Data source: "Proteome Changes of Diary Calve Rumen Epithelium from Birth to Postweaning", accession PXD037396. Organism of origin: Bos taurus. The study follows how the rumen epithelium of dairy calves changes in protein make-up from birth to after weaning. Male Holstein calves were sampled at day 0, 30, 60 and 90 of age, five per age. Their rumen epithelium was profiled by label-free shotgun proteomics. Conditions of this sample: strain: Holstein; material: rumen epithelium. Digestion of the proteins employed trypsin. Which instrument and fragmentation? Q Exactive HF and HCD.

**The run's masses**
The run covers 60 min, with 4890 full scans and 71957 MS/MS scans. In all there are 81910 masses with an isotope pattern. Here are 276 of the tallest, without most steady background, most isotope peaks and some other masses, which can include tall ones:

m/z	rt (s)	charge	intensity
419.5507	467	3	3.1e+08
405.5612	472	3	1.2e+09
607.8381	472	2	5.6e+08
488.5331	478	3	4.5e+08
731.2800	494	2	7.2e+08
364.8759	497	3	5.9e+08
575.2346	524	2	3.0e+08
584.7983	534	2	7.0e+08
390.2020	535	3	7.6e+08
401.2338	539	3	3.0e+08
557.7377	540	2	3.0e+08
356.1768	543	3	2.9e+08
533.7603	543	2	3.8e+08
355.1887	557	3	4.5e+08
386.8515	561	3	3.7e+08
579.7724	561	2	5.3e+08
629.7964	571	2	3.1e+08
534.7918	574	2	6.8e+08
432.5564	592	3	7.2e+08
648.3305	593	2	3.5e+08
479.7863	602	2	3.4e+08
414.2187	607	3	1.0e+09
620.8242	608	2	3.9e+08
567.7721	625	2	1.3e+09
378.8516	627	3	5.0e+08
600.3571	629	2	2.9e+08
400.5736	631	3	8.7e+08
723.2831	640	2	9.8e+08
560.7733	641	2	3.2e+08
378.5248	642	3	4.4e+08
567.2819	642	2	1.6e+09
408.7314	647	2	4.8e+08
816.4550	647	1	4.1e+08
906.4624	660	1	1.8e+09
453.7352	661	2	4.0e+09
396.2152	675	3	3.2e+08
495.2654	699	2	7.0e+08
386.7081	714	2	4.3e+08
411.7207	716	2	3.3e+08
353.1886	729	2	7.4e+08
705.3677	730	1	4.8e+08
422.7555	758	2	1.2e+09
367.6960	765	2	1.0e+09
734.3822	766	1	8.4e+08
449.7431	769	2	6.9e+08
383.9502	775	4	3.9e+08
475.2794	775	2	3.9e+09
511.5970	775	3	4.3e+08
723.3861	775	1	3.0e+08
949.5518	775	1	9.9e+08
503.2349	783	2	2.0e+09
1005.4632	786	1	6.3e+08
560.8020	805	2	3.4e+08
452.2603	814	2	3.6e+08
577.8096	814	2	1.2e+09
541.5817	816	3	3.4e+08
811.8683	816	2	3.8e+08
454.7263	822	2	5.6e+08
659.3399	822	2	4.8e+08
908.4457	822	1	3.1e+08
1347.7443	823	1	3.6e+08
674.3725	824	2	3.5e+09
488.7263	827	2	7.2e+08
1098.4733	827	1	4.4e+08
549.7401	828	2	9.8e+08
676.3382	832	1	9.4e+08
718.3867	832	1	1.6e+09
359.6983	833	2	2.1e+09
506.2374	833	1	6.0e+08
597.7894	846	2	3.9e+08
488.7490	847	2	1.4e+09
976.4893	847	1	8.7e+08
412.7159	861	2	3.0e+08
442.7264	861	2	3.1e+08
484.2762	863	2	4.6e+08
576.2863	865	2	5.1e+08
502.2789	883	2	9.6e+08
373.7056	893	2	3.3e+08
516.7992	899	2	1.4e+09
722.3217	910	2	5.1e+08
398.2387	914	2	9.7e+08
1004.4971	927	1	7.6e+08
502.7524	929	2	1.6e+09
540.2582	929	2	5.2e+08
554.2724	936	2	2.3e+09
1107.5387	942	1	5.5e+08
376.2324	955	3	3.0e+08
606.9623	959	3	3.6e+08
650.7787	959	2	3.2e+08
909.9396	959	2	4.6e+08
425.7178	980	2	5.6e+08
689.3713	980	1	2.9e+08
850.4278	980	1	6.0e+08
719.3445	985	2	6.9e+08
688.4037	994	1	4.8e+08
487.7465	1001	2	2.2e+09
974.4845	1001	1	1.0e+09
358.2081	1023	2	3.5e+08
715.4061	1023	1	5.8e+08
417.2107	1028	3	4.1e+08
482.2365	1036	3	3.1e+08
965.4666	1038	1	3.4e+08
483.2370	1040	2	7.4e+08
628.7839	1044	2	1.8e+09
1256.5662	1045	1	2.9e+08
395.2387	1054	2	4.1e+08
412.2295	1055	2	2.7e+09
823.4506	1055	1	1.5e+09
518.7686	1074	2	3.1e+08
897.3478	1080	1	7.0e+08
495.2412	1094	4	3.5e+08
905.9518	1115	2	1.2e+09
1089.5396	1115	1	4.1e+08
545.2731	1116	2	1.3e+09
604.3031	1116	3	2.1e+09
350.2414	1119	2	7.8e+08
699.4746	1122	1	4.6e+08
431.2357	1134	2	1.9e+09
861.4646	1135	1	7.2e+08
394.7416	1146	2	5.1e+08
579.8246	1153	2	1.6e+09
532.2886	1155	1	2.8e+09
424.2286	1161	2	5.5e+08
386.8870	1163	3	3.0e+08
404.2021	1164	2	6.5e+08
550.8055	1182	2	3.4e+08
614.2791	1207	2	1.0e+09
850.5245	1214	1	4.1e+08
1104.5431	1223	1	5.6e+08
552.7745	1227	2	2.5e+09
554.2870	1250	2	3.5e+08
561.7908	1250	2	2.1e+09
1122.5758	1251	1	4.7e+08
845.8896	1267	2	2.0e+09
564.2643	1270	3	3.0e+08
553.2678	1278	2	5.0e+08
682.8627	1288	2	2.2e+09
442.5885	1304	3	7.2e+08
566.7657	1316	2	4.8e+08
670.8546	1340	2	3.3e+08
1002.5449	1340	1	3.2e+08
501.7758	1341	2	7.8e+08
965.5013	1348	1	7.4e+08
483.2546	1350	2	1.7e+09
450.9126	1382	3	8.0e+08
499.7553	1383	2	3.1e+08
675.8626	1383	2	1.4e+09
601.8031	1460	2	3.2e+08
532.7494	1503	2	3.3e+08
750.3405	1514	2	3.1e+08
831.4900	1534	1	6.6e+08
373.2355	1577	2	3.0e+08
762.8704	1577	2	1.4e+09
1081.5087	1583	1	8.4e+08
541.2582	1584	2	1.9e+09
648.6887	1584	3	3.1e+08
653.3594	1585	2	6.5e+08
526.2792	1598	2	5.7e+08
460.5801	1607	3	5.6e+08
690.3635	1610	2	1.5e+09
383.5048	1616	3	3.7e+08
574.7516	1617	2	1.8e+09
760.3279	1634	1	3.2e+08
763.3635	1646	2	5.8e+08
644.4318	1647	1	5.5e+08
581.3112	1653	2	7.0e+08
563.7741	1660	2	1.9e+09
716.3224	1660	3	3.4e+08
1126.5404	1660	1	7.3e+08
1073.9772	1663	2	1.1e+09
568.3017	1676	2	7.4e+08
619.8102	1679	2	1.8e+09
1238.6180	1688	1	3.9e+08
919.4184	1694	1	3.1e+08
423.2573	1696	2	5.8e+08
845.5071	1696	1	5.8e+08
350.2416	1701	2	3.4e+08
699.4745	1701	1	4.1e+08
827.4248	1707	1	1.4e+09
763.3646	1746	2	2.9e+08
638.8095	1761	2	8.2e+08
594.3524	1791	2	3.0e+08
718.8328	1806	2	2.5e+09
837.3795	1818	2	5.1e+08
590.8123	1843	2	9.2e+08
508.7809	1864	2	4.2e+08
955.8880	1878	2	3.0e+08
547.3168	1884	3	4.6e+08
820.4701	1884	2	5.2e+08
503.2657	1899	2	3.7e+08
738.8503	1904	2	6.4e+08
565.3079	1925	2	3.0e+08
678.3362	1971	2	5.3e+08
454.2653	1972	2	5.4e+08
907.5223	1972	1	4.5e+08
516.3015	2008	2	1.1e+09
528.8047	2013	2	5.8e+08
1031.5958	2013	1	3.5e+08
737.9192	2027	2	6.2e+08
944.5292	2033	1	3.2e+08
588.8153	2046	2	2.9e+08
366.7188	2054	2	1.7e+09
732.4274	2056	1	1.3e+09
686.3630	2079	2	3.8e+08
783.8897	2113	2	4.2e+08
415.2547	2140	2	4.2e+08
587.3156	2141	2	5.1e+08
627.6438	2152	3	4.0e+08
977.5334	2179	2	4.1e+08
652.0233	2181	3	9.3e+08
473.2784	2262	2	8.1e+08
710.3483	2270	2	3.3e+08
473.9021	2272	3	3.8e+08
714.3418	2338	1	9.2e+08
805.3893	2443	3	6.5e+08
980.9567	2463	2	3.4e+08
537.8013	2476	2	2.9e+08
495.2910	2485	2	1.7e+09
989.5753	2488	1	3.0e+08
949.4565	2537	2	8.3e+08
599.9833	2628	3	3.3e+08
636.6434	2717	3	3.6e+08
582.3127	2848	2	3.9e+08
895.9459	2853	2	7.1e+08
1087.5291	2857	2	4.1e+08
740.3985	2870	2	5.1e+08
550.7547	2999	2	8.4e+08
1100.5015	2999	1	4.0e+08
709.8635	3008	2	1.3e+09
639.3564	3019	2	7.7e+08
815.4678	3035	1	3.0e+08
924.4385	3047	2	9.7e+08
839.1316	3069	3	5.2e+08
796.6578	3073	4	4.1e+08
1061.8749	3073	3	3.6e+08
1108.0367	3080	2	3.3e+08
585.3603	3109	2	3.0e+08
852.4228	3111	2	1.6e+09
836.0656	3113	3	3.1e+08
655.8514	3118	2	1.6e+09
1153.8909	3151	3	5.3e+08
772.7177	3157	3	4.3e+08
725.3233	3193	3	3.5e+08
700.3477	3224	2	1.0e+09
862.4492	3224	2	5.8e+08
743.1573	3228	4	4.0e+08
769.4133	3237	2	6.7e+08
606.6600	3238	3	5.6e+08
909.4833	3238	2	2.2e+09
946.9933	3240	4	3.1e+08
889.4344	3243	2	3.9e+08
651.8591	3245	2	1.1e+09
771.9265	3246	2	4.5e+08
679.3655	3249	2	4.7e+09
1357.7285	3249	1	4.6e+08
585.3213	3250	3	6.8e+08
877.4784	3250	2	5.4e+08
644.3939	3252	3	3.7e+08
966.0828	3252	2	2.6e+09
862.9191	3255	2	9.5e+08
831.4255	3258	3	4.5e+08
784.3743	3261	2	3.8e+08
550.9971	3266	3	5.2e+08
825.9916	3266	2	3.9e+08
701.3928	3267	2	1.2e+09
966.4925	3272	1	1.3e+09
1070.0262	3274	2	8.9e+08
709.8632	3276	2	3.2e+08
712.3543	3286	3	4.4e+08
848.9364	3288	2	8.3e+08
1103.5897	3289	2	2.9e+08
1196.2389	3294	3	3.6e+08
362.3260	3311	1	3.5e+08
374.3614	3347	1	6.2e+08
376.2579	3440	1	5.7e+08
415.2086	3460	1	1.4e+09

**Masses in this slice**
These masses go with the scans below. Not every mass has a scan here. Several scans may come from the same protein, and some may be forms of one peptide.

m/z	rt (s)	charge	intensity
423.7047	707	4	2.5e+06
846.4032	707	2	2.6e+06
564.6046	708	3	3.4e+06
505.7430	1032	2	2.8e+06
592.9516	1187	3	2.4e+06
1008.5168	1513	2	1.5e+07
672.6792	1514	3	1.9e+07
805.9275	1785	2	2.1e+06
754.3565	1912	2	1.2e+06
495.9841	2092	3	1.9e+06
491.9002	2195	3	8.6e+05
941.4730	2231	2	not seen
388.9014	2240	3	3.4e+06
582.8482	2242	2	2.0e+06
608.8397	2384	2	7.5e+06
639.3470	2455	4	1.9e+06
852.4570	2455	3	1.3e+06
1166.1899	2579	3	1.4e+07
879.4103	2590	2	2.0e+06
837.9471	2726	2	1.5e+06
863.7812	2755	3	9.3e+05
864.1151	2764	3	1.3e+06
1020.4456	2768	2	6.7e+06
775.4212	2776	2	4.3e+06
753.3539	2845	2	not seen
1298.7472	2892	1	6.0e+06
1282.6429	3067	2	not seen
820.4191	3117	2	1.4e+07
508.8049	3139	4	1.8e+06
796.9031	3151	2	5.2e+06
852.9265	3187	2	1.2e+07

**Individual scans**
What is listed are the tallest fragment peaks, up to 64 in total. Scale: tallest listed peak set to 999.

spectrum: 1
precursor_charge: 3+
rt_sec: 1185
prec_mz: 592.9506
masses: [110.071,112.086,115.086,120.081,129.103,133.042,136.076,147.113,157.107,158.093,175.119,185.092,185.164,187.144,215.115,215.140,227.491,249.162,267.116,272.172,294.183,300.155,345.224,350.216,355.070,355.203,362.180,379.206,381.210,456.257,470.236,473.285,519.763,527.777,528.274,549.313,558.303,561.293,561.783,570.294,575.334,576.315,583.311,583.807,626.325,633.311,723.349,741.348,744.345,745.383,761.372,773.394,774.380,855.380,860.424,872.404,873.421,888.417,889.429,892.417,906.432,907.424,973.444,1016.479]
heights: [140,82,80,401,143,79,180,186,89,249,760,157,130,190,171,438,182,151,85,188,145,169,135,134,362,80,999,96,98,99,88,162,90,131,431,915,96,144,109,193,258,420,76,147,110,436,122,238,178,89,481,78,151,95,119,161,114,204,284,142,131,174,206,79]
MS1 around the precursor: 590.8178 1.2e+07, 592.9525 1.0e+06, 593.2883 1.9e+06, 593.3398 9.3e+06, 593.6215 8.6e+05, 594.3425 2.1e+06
What it could be:
#1 DPTRPSSFQQC(+57.02)QGLR [confident]
Peak labels:
* 112.086 = immonium R-NH3
* 120.081 = immonium F
* 133.042 = immonium C(cam)
* 157.107 = y1-H2O
* 158.093 = y1-NH3
* 175.119 = y1
* 185.092 = a2
* 345.224 = y3
* 456.257 = y4-NH3
* 470.236 = b4
* 473.285 = y4
* 626.325 = int PTRPSS
* 633.311 = y5
* 741.348 = b7
* 744.345 = y6-NH3
* 761.372 = y6
* 860.424 = a8
* 872.404 = y7-NH3
* 888.417 = b8
* 889.429 = y7
* 1016.479 = b9

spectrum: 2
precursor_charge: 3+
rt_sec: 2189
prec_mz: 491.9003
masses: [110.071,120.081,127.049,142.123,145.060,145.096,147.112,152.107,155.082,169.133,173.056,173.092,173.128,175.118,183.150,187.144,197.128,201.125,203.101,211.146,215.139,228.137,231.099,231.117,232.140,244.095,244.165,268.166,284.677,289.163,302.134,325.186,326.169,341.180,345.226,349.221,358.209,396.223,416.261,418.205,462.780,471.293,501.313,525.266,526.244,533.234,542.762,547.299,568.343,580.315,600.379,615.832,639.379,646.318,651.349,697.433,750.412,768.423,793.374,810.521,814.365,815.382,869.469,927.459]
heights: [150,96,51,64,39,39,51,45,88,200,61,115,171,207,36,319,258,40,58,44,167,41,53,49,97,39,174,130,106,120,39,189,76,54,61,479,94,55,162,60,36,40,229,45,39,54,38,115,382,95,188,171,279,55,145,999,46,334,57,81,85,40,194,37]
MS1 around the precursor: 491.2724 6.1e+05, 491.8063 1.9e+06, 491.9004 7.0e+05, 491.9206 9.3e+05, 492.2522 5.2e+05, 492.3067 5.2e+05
What it could be:
#1 QFNPGHFLDAN(+0.98)GR [likely]
Peak labels:
* 110.071 = immonium H
* 120.081 = immonium F
* 175.118 = y1
* 232.140 = y2
* 418.205 = y4
* 526.244 = b5-H2O
* 533.234 = y5
* 542.762 = y10++
* 646.318 = y6
* 793.374 = y7

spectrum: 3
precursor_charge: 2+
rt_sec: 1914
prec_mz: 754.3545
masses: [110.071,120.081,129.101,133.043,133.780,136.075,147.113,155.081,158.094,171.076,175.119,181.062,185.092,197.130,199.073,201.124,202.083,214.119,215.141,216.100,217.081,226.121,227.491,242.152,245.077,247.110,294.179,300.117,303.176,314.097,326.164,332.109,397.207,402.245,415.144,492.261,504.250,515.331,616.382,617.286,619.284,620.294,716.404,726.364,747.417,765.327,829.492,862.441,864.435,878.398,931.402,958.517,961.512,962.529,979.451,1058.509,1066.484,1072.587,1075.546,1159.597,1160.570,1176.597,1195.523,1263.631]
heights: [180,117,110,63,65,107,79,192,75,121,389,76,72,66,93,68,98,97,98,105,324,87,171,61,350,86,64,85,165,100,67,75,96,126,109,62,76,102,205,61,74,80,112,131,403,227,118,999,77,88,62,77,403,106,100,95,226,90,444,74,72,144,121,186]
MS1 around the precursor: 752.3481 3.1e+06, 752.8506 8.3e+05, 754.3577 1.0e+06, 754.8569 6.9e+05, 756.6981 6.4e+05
What it could be:
#1 DESTNVDMTLVQR [confident]
Peak labels:
* 158.094 = y1-NH3
* 175.119 = y1
* 214.119 = int NV
* 216.100 = int TN
* 217.081 = a2
* 245.077 = b2
* 303.176 = y2
* 314.097 = b3-H2O
* 332.109 = b3
* 402.245 = y3
* 415.144 = b4-H2O
* 515.331 = y4
* 616.382 = y5
* 747.417 = y6
* 862.441 = y7
* 961.512 = y8
* 1075.546 = y9
* 1176.597 = y10
* 1263.631 = y11

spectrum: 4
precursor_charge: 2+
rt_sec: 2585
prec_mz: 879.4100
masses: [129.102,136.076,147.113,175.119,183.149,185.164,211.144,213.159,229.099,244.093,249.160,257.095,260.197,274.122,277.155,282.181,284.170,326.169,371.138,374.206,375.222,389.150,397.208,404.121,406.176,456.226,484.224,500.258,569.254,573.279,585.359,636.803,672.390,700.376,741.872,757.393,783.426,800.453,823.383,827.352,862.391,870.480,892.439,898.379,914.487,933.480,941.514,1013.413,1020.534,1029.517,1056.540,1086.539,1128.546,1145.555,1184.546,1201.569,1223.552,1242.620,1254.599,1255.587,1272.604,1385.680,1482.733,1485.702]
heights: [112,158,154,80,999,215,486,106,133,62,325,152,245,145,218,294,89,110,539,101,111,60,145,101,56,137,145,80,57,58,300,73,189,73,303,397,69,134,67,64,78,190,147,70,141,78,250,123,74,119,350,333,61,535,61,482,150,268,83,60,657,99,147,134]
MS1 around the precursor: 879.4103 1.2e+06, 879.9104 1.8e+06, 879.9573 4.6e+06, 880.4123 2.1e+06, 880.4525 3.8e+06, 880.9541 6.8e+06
What it could be:
#1 C(+39.99)INLEPDNATTYVHK [likely]
Peak labels:
* 129.102 = y1-H2O
* 136.076 = immonium Y
* 147.113 = y1
* 229.099 = a2
* 257.095 = b2
* 284.170 = y2
* 371.138 = b3
* 456.226 = a4
* 484.224 = b4
* 573.279 = y10++
* 933.480 = y8
* 1128.546 = y10-NH3
* 1145.555 = y10

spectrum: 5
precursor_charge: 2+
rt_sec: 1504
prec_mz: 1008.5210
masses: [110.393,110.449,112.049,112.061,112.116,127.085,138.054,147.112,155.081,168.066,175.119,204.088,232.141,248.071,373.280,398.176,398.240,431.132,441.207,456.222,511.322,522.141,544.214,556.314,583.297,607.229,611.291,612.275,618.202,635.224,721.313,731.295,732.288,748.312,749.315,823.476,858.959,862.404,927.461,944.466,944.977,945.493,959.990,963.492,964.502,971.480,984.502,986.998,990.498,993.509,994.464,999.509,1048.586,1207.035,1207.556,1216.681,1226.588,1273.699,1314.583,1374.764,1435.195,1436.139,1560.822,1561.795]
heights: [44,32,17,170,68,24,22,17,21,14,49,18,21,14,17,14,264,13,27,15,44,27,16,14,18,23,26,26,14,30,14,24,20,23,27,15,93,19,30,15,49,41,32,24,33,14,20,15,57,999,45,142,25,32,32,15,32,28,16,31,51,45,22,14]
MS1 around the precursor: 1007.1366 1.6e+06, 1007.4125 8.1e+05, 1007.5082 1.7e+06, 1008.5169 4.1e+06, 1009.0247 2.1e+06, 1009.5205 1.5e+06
What it could be:
#1 NGLLLPGTGAPGETGDNRVR with a sodium ion in place of a proton (+21.982 Da); the site is not settled [possible]
Peak labels:
* 175.119 = y1
* 398.240 = b4
* 511.322 = b5
* 823.476 = b9
* 999.509 = precursor-H2O++
* 1048.586 = b12

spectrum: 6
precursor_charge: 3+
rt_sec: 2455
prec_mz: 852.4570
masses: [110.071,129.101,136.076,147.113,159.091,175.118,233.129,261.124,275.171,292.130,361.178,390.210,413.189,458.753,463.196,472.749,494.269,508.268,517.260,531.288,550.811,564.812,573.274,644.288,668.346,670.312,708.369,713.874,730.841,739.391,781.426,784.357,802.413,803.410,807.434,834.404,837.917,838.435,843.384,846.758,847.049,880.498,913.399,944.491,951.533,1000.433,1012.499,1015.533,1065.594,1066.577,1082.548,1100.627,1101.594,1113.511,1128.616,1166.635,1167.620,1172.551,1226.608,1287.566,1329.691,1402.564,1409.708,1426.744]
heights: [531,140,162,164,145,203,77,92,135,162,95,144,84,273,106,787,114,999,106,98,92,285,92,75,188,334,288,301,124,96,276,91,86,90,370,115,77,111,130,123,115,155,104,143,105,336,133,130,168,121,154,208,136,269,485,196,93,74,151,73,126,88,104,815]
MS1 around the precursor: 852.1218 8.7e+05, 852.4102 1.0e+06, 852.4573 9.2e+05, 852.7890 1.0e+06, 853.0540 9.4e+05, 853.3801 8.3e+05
What it could be:
#1 LPRPEDVHALPYTNAVLHEVQR with an M+1 precursor [confident]
Peak labels:
* 110.071 = immonium H
* 136.076 = immonium Y
* 175.118 = y1
* 233.129 = int PY-CO
* 261.124 = int PY
* 472.749 = b8++
* 508.268 = b9++
* 531.288 = y4
* 564.812 = b10++
* 668.346 = y5
* 708.369 = b6
* 713.874 = y12++
* 781.426 = y6
* 802.413 = b14++
* 807.434 = b7
* 880.498 = y7
* 944.491 = b8
* 951.533 = y8
* 1015.533 = b9
* 1128.616 = b10
* 1166.635 = y10
* 1329.691 = y11
* 1409.708 = y12-NH3
* 1426.744 = y12

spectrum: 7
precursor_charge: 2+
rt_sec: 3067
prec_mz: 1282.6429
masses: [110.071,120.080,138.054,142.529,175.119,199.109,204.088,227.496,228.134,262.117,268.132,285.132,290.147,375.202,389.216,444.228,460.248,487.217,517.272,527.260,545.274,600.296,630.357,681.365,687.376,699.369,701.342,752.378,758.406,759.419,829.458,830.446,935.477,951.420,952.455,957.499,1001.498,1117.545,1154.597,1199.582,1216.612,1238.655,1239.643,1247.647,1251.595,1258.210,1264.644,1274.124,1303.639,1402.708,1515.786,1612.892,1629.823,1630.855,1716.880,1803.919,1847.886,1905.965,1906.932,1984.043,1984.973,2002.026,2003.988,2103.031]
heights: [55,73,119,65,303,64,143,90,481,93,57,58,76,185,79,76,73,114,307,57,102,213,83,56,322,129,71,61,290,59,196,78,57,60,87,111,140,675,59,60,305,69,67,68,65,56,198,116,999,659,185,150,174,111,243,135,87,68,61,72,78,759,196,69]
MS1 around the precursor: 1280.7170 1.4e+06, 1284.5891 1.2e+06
What it could be:
#1 LNFSTPTSSNIVSVC(+57.02)QAAGLGAVDR [confident]
Peak labels:
* 120.080 = immonium F
* 175.119 = y1
* 199.109 = int TP
* 228.134 = b2
* 262.117 = int NF
* 290.147 = y2
* 375.202 = b3
* 389.216 = y3
* 444.228 = b4-H2O
* 460.248 = y4
* 487.217 = int PTSSN
* 517.272 = y5
* 545.274 = b5-H2O
* 600.296 = y12-NH3++
* 630.357 = y6
* 687.376 = y7
* 758.406 = y8
* 829.458 = y9
* 957.499 = y10
* 1001.498 = y20++
* 1117.545 = y11
* 1199.582 = y12-NH3
* 1216.612 = y12
* 1274.124 = precursor-NH3++
* 1303.639 = y13
* 1402.708 = y14
* 1515.786 = y15
* 1629.823 = y16
* 1716.880 = y17
* 1803.919 = y18
* 1984.973 = y20-NH3
* 2002.026 = y20
* 2103.031 = y21

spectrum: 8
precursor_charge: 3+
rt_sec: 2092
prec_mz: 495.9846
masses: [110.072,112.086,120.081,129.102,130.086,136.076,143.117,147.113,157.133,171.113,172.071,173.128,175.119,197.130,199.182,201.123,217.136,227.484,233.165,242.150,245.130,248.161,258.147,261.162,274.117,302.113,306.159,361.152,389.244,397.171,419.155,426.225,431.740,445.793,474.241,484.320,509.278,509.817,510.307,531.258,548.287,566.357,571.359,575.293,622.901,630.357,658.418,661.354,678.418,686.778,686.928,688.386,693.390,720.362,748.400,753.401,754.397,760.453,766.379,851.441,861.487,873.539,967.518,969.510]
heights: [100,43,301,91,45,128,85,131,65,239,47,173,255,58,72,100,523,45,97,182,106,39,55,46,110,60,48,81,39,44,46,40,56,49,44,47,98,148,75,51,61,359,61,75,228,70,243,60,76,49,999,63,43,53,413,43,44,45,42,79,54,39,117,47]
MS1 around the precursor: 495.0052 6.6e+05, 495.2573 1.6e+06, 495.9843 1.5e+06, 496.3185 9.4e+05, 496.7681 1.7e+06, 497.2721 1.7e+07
What it could be:
#1 LGALLQLHRPVLR [confident]
Peak labels:
* 110.072 = immonium H
* 112.086 = immonium R-NH3
* 143.117 = a2
* 171.113 = b2
* 175.119 = y1
* 197.130 = int PV
* 242.150 = b3
* 389.244 = y6++
* 484.320 = y4
* 509.817 = y8++
* 566.357 = y9++
* 622.901 = y10++
* 658.418 = y11++
* 678.418 = y12-NH3++
* 686.928 = y12++
* 760.453 = y6-NH3
* 873.539 = y7-NH3

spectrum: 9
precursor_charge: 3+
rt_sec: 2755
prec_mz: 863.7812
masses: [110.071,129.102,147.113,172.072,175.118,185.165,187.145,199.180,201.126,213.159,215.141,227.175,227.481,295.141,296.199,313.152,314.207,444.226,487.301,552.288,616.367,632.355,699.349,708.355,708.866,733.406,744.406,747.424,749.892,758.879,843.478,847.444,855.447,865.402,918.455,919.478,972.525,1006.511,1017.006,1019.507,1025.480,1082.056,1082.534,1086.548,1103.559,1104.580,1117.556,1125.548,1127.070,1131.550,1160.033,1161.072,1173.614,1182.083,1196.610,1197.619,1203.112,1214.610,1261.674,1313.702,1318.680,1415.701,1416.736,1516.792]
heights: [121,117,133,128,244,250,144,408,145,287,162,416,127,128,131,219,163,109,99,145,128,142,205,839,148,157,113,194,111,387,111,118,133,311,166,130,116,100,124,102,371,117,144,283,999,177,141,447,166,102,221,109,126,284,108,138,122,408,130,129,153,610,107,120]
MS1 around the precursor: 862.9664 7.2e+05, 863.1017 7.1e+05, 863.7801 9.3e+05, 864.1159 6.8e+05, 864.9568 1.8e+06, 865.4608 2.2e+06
Against scan 3, the neutral mass is about 1081.63 Da heavier. The peaks in common include that scan's y1, y5 and y6.
What it could be:
#1 LLISLSQGNRDESTNVDMTLVQR [probable]
Peak labels:
* 175.118 = y1
* 199.180 = a2
* 227.175 = b2
* 616.367 = y5
* 747.424 = y6
* 855.447 = b16-H2O++
* 1025.480 = y18++
* 1125.548 = y20++
* 1182.083 = y21++

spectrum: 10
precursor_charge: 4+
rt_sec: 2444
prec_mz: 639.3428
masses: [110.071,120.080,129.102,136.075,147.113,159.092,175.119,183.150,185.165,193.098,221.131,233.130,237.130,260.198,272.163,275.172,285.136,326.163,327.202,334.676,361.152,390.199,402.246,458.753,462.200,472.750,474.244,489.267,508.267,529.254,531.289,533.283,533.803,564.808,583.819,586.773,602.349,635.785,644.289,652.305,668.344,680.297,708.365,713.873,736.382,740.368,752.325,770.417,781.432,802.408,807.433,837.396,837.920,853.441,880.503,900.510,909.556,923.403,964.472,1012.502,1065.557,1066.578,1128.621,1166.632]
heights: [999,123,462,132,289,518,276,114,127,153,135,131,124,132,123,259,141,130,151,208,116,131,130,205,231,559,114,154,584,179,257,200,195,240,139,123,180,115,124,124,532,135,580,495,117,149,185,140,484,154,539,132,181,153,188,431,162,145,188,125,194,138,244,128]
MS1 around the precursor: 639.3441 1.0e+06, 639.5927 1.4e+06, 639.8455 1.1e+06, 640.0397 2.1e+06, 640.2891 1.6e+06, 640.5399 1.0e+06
What it could be:
#1 LPRPEDVHALPYTNAVLHEVQR [confident]
Peak labels:
* 110.071 = immonium H
* 136.075 = immonium Y
* 175.119 = y1
* 183.150 = a2
* 326.163 = y5-NH3++
* 334.676 = y5++
* 402.246 = y3
* 472.750 = b8++
* 508.267 = b9++
* 531.289 = y4
* 533.283 = y9++
* 564.808 = b10++
* 583.819 = y10++
* 668.344 = y5
* 708.365 = b6
* 713.873 = y12++
* 736.382 = b13-H2O++
* 770.417 = y13++
* 781.432 = y6
* 802.408 = b14++
* 807.433 = b7
* 837.920 = b15++
* 880.503 = y7
* 1128.621 = b10
* 1166.632 = y10
Likely also present: QFHFHWGITDDC(+57.02)GSEHLVDGAK, charge 4, m/z 639.79; its peaks: y1 147.113, y3 275.172, y4 390.199, y5 489.267, y6 602.349, y10 1012.502

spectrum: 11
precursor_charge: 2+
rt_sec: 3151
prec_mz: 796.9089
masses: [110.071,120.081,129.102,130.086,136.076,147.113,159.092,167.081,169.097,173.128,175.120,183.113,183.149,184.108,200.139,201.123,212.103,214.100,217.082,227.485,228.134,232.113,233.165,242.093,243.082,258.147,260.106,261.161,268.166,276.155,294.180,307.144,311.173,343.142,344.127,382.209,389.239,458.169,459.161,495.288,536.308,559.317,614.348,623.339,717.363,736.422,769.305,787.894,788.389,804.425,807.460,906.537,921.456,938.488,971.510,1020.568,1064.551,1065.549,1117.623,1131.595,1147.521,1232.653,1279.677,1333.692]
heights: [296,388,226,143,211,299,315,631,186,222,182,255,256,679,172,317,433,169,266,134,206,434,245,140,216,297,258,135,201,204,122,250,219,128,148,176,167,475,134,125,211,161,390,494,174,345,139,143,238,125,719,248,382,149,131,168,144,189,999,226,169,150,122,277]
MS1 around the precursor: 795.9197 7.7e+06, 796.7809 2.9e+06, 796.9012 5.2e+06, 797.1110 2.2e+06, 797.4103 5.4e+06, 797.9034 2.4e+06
What it could be:
#1 QMTDPNVALSFLEK [probable]
Peak labels:
* 120.081 = immonium F
* 129.102 = y1-H2O
* 130.086 = y1-NH3
* 147.113 = y1
* 173.128 = int LS-CO
* 183.113 = int LS-H2O
* 184.108 = int PN-CO
* 201.123 = int LS
* 212.103 = int PN
* 217.082 = int TD
* 232.113 = a2
* 233.165 = int FL-CO
* 242.093 = b2-H2O
* 243.082 = b2-NH3
* 258.147 = y2-H2O
* 260.106 = b2
* 261.161 = int FL
* 276.155 = y2
* 311.173 = int PNV
* 343.142 = b3-H2O
* 344.127 = b3-NH3
* 382.209 = int PNVA
* 389.239 = y3
* 458.169 = b4-H2O
* 536.308 = y4
* 559.317 = y10++
* 623.339 = y5
* 736.422 = y6
* 787.894 = precursor-H2O++
* 788.389 = precursor-NH3++
* 807.460 = y7
* 906.537 = y8
* 1020.568 = y9
* 1117.623 = y10
* 1232.653 = y11
* 1333.692 = y12

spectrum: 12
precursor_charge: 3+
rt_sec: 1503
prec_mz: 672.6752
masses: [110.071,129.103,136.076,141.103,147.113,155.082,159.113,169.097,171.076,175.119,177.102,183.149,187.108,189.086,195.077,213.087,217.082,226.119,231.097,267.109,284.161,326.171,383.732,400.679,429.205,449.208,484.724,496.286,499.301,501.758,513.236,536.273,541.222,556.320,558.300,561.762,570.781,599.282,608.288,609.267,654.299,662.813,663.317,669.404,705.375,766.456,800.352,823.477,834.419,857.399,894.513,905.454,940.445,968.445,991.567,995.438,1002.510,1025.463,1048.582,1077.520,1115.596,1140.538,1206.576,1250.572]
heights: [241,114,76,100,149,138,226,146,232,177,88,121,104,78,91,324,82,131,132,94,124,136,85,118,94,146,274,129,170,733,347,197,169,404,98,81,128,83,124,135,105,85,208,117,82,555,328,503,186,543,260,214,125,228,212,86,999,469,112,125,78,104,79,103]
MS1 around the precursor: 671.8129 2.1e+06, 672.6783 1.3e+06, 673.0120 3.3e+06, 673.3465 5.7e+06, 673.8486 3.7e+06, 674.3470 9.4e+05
What it could be: no peptide assigned

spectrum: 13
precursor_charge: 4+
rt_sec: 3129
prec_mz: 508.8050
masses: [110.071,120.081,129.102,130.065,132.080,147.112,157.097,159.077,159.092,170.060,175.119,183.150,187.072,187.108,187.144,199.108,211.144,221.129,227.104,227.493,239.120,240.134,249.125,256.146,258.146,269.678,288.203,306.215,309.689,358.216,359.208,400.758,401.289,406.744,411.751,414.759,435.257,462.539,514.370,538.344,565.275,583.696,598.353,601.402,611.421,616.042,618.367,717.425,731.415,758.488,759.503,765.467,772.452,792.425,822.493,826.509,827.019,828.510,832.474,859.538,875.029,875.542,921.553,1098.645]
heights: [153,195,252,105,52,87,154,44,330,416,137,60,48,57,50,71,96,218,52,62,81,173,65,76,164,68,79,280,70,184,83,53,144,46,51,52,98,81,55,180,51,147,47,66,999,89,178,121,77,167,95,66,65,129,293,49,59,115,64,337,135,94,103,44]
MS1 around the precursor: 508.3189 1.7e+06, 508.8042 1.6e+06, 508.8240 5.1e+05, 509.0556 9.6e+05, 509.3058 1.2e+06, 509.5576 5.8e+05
What it could be:
#1 WPPGPRPLPLVGNLHLLR [confident]
Peak labels:
* 110.071 = immonium H
* 159.092 = immonium W
* 175.119 = y1
* 256.146 = a2
* 269.678 = y4++
* 288.203 = y2
* 401.289 = y3
* 411.751 = y7++
* 538.344 = y4
* 583.696 = y16+++
* 616.042 = y17+++
* 618.367 = int PGPRPL
* 765.467 = y6
* 822.493 = y7
* 826.509 = y15++
* 875.029 = y16++
* 921.553 = y8
Likely also present: GVTFPLIIR, charge 2, m/z 508.32; its peaks: b2 157.097, b3 258.146, y4 514.370, y5 611.421, y6 758.488, y7 859.538

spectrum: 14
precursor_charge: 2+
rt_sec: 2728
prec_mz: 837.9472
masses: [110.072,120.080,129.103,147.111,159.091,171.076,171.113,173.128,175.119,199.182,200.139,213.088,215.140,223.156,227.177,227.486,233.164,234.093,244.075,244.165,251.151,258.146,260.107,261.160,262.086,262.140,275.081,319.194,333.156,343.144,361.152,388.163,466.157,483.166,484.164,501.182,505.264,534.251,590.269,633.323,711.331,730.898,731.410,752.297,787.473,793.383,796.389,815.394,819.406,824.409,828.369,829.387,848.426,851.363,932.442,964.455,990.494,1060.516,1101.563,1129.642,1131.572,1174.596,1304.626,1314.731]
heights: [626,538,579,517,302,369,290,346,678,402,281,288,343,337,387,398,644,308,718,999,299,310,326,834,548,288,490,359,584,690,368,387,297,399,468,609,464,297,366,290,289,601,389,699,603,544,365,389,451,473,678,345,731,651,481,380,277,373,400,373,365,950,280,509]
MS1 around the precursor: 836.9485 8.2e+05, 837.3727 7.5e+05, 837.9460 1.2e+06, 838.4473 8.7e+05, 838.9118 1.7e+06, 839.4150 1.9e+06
What it could be:
#1 C(+57.02)TVANTQLGPYLLPK [probable]
Peak labels:
* 129.103 = y1-H2O
* 147.111 = y1
* 234.093 = a2
* 244.075 = b2-H2O
* 244.165 = y2
* 262.086 = b2
* 333.156 = a3
* 343.144 = b3-H2O
* 361.152 = b3
* 787.473 = y7
* 1129.642 = y10
* 1314.731 = y12

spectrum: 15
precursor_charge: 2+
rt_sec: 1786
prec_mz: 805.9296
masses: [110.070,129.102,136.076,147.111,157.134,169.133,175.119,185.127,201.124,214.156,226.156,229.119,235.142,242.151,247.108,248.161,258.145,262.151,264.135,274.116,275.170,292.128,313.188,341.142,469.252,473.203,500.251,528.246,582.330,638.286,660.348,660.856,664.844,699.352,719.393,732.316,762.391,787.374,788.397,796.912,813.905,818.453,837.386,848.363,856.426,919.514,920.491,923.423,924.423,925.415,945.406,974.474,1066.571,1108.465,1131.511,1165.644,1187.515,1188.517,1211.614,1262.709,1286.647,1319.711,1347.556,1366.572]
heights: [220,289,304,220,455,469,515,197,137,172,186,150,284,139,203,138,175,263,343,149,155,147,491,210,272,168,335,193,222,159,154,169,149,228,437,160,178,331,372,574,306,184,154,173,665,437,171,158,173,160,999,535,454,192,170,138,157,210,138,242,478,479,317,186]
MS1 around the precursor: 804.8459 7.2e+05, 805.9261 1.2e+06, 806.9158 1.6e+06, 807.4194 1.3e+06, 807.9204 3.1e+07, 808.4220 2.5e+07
What it could be:
#1 QYGPVFTVHLGHQK [confident]
Peak labels:
* 110.070 = immonium H
* 129.102 = y1-H2O
* 136.076 = immonium Y
* 147.111 = y1
* 258.145 = y2-NH3
* 264.135 = a2
* 274.116 = b2-H2O
* 275.170 = y2
* 292.128 = b2
* 469.252 = y4
* 528.246 = b5-NH3
* 582.330 = y5
* 719.393 = y6
* 796.912 = precursor-H2O++
* 818.453 = y7
* 919.514 = y8
* 1066.571 = y9
* 1165.644 = y10
* 1262.709 = y11
* 1319.711 = y12

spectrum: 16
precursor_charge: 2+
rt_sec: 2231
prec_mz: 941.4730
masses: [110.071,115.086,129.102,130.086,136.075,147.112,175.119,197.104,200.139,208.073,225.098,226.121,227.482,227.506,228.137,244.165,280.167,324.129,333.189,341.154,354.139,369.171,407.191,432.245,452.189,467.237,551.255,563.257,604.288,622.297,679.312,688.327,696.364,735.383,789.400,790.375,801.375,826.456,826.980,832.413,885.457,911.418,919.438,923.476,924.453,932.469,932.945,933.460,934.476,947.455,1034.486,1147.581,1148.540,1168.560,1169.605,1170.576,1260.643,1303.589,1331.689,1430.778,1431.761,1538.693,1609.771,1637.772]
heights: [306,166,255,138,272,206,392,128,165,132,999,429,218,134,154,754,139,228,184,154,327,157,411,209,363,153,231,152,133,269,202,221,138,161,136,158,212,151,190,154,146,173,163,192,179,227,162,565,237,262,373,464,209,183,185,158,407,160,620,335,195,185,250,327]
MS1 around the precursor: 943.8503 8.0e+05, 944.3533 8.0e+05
What it could be:
#1 EGHQVALLSGEMVVEQR [confident]
Peak labels:
* 110.071 = immonium H
* 175.119 = y1
* 324.129 = b3
* 452.189 = b4
* 551.255 = b5
* 604.288 = b6-H2O
* 622.297 = b6
* 735.383 = b7
* 932.469 = precursor-H2O++
* 947.455 = y8
* 1034.486 = y9
* 1147.581 = y10
* 1260.643 = y11
* 1331.689 = y12
* 1430.778 = y13

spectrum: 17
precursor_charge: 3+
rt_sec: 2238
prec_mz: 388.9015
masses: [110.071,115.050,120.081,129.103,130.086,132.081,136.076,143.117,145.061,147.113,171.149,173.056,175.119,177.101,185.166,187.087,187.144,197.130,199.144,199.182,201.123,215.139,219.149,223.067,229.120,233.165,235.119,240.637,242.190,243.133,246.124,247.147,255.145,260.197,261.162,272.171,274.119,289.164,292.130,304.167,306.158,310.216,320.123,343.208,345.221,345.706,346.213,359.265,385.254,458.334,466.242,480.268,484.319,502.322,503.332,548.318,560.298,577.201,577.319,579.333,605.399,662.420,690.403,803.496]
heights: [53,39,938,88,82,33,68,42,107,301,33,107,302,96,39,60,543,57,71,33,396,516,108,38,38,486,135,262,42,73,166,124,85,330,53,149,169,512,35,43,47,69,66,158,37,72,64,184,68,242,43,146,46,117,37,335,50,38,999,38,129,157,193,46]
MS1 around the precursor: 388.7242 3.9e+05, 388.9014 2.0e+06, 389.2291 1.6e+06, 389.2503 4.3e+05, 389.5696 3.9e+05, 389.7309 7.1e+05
What it could be:
#1 FITLLPHAPR [confident]
Peak labels:
* 110.071 = immonium H
* 120.081 = immonium F
* 175.119 = y1
* 187.144 = int IT-CO
* 197.130 = int IT-H2O
* 215.139 = int IT
* 233.165 = a2
* 235.119 = int PH
* 240.637 = y4++
* 255.145 = y2-NH3
* 261.162 = b2
* 272.171 = y2
* 289.164 = y5++
* 306.158 = int PHA
* 343.208 = y3
* 345.706 = y6++
* 480.268 = y4
* 560.298 = y5-NH3
* 577.319 = y5
* 690.403 = y6

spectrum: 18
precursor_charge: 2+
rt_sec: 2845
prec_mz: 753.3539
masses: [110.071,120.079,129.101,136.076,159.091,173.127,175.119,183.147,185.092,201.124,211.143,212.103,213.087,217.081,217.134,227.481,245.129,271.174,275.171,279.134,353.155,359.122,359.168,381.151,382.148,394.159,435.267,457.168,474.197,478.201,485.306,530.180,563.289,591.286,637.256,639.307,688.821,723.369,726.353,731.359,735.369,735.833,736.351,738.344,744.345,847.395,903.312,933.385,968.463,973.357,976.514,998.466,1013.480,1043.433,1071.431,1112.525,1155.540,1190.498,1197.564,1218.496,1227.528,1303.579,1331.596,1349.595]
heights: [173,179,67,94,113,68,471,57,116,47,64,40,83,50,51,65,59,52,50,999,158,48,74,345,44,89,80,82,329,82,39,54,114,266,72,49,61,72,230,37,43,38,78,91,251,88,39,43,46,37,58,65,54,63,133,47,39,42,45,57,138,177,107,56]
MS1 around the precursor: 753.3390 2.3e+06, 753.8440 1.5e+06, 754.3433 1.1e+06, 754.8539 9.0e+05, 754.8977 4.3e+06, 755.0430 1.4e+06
What it could be: no reliable match

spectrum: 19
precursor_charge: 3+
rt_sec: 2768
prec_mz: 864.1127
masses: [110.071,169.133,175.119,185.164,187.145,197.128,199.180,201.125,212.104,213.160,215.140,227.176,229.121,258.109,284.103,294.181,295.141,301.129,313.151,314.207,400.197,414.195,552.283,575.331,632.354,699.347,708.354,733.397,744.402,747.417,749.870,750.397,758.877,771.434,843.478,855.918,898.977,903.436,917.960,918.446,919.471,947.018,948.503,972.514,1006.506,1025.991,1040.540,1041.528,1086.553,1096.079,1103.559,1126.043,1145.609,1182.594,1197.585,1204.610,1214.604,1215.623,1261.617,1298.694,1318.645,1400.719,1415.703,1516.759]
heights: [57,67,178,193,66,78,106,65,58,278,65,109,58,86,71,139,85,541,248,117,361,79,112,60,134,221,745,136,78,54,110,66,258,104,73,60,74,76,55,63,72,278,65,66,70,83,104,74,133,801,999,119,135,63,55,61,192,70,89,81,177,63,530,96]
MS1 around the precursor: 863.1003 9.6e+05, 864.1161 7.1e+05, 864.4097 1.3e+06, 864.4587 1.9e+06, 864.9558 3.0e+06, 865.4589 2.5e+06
What it could be:
#1 LLISLSQGN(+0.98)RDESTNVDMTLVQR [unlikely]
#2 LLISLSQGNRDESTN(+0.98)VDMTLVQR [unlikely]
Positional isomers that this scan does not fully resolve.
Peak labels (first sequence):
* 175.119 = y1
* 199.180 = a2
* 227.176 = b2
* 699.347 = b13-NH3++
* 747.417 = y6
* 749.870 = b14-NH3++
* 918.446 = y16++
* 1025.991 = y18++
* 1086.553 = b20-NH3++
* 1126.043 = y20++
* 1182.594 = y21++

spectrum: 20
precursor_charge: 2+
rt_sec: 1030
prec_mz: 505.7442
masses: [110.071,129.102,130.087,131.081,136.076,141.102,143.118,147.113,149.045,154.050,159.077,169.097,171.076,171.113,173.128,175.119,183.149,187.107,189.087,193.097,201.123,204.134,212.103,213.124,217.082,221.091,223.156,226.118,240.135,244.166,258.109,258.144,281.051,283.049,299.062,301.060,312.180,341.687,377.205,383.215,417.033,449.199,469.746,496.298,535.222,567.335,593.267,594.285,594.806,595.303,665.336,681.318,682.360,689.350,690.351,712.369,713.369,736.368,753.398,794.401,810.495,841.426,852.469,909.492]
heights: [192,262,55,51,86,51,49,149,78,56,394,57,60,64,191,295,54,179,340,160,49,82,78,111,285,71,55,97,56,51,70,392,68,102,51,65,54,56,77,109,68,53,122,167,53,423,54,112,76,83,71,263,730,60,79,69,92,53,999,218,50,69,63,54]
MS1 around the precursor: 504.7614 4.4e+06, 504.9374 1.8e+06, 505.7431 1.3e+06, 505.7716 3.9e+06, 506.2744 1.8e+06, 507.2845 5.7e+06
What it could be:
#1 SELSGNFEK [confident]
Peak labels:
* 129.102 = y1-H2O
* 130.087 = y1-NH3
* 147.113 = y1
* 189.087 = a2
* 217.082 = b2
* 258.144 = y2-H2O
* 594.285 = y5
* 681.318 = y6
* 794.401 = y7

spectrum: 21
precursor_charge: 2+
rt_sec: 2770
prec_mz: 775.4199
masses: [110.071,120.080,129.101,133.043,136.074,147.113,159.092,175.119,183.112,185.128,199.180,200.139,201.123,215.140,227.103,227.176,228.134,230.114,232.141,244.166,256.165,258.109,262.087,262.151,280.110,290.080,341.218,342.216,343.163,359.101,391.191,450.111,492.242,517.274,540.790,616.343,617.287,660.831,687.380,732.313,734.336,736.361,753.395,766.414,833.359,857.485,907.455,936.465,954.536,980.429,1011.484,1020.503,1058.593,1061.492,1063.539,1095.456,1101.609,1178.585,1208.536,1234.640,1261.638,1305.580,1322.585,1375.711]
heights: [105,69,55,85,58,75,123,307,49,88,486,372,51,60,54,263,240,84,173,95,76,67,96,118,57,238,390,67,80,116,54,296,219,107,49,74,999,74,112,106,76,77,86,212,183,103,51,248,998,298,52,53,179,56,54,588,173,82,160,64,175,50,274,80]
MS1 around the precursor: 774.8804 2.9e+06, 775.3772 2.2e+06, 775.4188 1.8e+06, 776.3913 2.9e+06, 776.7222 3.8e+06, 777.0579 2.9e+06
What it could be:
#1 LAAVDATVNQVLASR, carrying a sodium ion in place of a proton (+21.982 Da) at an undetermined site [unlikely]
Peak labels:
* 175.119 = y1
* 185.128 = b2
* 256.165 = b3
* 262.151 = y2
* 492.242 = b5
* 766.414 = precursor-H2O++
* 1058.593 = y10
* 1178.585 = y11-NH3
* 1375.711 = b14

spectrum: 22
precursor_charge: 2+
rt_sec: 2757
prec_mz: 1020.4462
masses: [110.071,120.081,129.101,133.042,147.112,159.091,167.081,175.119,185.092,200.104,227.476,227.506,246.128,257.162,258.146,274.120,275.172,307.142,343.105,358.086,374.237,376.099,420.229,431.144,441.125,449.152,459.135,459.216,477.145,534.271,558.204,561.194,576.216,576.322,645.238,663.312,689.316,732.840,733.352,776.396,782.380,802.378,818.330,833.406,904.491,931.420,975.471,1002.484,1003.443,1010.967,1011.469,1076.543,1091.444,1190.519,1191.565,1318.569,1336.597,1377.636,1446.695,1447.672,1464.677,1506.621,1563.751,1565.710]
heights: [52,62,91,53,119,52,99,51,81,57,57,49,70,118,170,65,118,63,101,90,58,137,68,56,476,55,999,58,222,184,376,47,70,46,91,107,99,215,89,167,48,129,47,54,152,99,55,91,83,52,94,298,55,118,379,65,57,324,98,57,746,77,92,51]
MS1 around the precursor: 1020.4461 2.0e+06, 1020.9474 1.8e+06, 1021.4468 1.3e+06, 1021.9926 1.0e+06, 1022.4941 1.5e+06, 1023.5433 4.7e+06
What it could be:
#1 C(+39.99)MTTVSWDGDKLEC(+57.02)VQK [likely]
Peak labels:
* 129.101 = y1-H2O
* 133.042 = immonium C(cam)
* 147.112 = y1
* 159.091 = immonium W
* 257.162 = y2-H2O
* 258.146 = y2-NH3
* 274.120 = int SW
* 275.172 = y2
* 358.086 = b3-H2O
* 374.237 = y3
* 376.099 = b3
* 449.152 = a4
* 459.135 = b4-H2O
* 477.145 = b4
* 534.271 = y4
* 558.204 = b5-H2O
* 576.216 = b5
* 645.238 = b6-H2O
* 663.312 = y5
* 689.316 = y11++
* 732.840 = y12++
* 776.396 = y6
* 782.380 = y13++
* 904.491 = y7
* 1002.484 = y8-NH3
* 1076.543 = y9
* 1191.565 = y10
* 1377.636 = y11
* 1447.672 = y12-NH3
* 1464.677 = y12
* 1506.621 = b13
* 1563.751 = y13

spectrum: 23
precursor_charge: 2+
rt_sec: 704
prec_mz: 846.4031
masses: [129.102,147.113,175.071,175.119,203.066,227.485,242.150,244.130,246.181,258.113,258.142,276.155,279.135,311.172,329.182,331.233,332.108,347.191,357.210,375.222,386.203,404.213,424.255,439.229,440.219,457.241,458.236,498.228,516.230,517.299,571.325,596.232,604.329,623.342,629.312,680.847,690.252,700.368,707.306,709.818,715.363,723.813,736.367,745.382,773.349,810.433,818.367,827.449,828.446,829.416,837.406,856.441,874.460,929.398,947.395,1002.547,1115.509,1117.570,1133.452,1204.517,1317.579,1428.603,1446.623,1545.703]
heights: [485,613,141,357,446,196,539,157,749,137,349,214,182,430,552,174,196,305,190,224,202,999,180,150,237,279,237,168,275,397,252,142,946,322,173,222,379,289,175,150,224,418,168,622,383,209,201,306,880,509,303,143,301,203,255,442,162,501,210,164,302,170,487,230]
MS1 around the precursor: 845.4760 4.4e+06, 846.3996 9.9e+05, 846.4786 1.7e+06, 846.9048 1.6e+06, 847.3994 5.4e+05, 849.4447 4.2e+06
What it could be:
#1 SDEDKDKEGEALEVK [confident]
Peak labels:
* 129.102 = y1-H2O
* 147.113 = y1
* 175.071 = a2
* 203.066 = b2
* 244.130 = int DK
* 246.181 = y2
* 332.108 = b3
* 357.210 = y3-H2O
* 375.222 = y3
* 623.342 = y11++
* 680.847 = y12++
* 690.252 = b6
* 723.813 = b13++
* 736.367 = y13-H2O++
* 745.382 = y13++
* 773.349 = b14++
* 818.367 = b7
* 837.406 = precursor-H2O++
* 856.441 = y8-H2O
* 874.460 = y8
* 929.398 = b8-H2O
* 947.395 = b8
* 1002.547 = y9
* 1117.570 = y10
* 1133.452 = b10
* 1204.517 = b11
* 1317.579 = b12
* 1428.603 = b13-H2O
* 1446.623 = b13
* 1545.703 = b14

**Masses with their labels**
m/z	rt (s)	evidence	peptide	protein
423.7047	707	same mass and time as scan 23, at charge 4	SDEDKDKEGEALEVK	TOMM70
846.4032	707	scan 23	SDEDKDKEGEALEVK	TOMM70
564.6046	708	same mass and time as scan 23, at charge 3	SDEDKDKEGEALEVK	TOMM70
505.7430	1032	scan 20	SELSGNFEK	ANXA11
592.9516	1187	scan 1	DPTRPSSFQQC(+57.02)QGLR	PFAS
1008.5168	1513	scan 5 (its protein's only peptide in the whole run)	NGLLLPGTGAPGETGDNRVR, carrying a sodium ion in place of a proton (+21.982 Da) at an undetermined site (only a guess)	FGL2, if the peptide is right (rests on one peptide)
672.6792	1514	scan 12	unassigned	-
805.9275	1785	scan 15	QYGPVFTVHLGHQK	CYP2W1
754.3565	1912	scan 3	DESTNVDMTLVQR	ANXA11
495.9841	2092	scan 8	LGALLQLHRPVLR	CYP2W1
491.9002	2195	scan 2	QFNPGHFLDAN(+0.98)GR (uncertain)	CYP2W1, if the peptide is right
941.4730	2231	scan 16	EGHQVALLSGEMVVEQR	DDX19A
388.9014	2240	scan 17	FITLLPHAPR	CYP2W1
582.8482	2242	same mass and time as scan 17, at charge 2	FITLLPHAPR	CYP2W1
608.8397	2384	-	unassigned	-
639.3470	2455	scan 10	LPRPEDVHALPYTNAVLHEVQR	CYP2W1
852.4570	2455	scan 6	LPRPEDVHALPYTNAVLHEVQR with an M+1 precursor	CYP2W1
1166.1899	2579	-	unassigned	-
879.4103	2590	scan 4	C(+39.99)INLEPDNATTYVHK (uncertain)	TOMM70, if the peptide is right
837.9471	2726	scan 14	C(+57.02)TVANTQLGPYLLPK	CYP2W1
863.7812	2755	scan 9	LLISLSQGNRDESTNVDMTLVQR	ANXA11
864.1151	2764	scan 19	LLISLSQGN(+0.98)RDESTNVDMTLVQR (only a guess)	ANXA11, if the peptide is right
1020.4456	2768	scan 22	C(+39.99)MTTVSWDGDKLEC(+57.02)VQK (uncertain)	RBP1, if the peptide is right
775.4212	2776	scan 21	LAAVDATVNQVLASR + a sodium ion in place of a proton (+21.982 Da) (site open) (only a guess)	PDIA6, if the peptide is right
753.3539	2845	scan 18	unassigned	-
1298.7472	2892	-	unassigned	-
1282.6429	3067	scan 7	LNFSTPTSSNIVSVC(+57.02)QAAGLGAVDR	PFAS
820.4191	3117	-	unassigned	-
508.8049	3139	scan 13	WPPGPRPLPLVGNLHLLR	CYP2W1
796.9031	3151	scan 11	QMTDPNVALSFLEK	PSMD13
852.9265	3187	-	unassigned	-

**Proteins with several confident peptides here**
- Scans 1 and 7: 2 peptides of Phosphoribosylformylglycinamidine synthase (PFAS, F1N4K1). These scans cover residues 123-147 and 317-331 of its 1367 residues.
- Scans 3, 9 and 20: 3 peptides of Annexin A11 (ANXA11, P27214). These scans cover residues 254-262 and 335-357 of its 503 residues. Scan 19 may belong here too.
- Scans 6, 8, 10, 13, 14, 15 and 17: 6 peptides of Cytochrome P450 2W1 (CYP2W1, F1MXW1). These scans cover residues 128-145, 159-172, 320-332 and 432-478 of its 590 residues. Scan 2 may belong here too.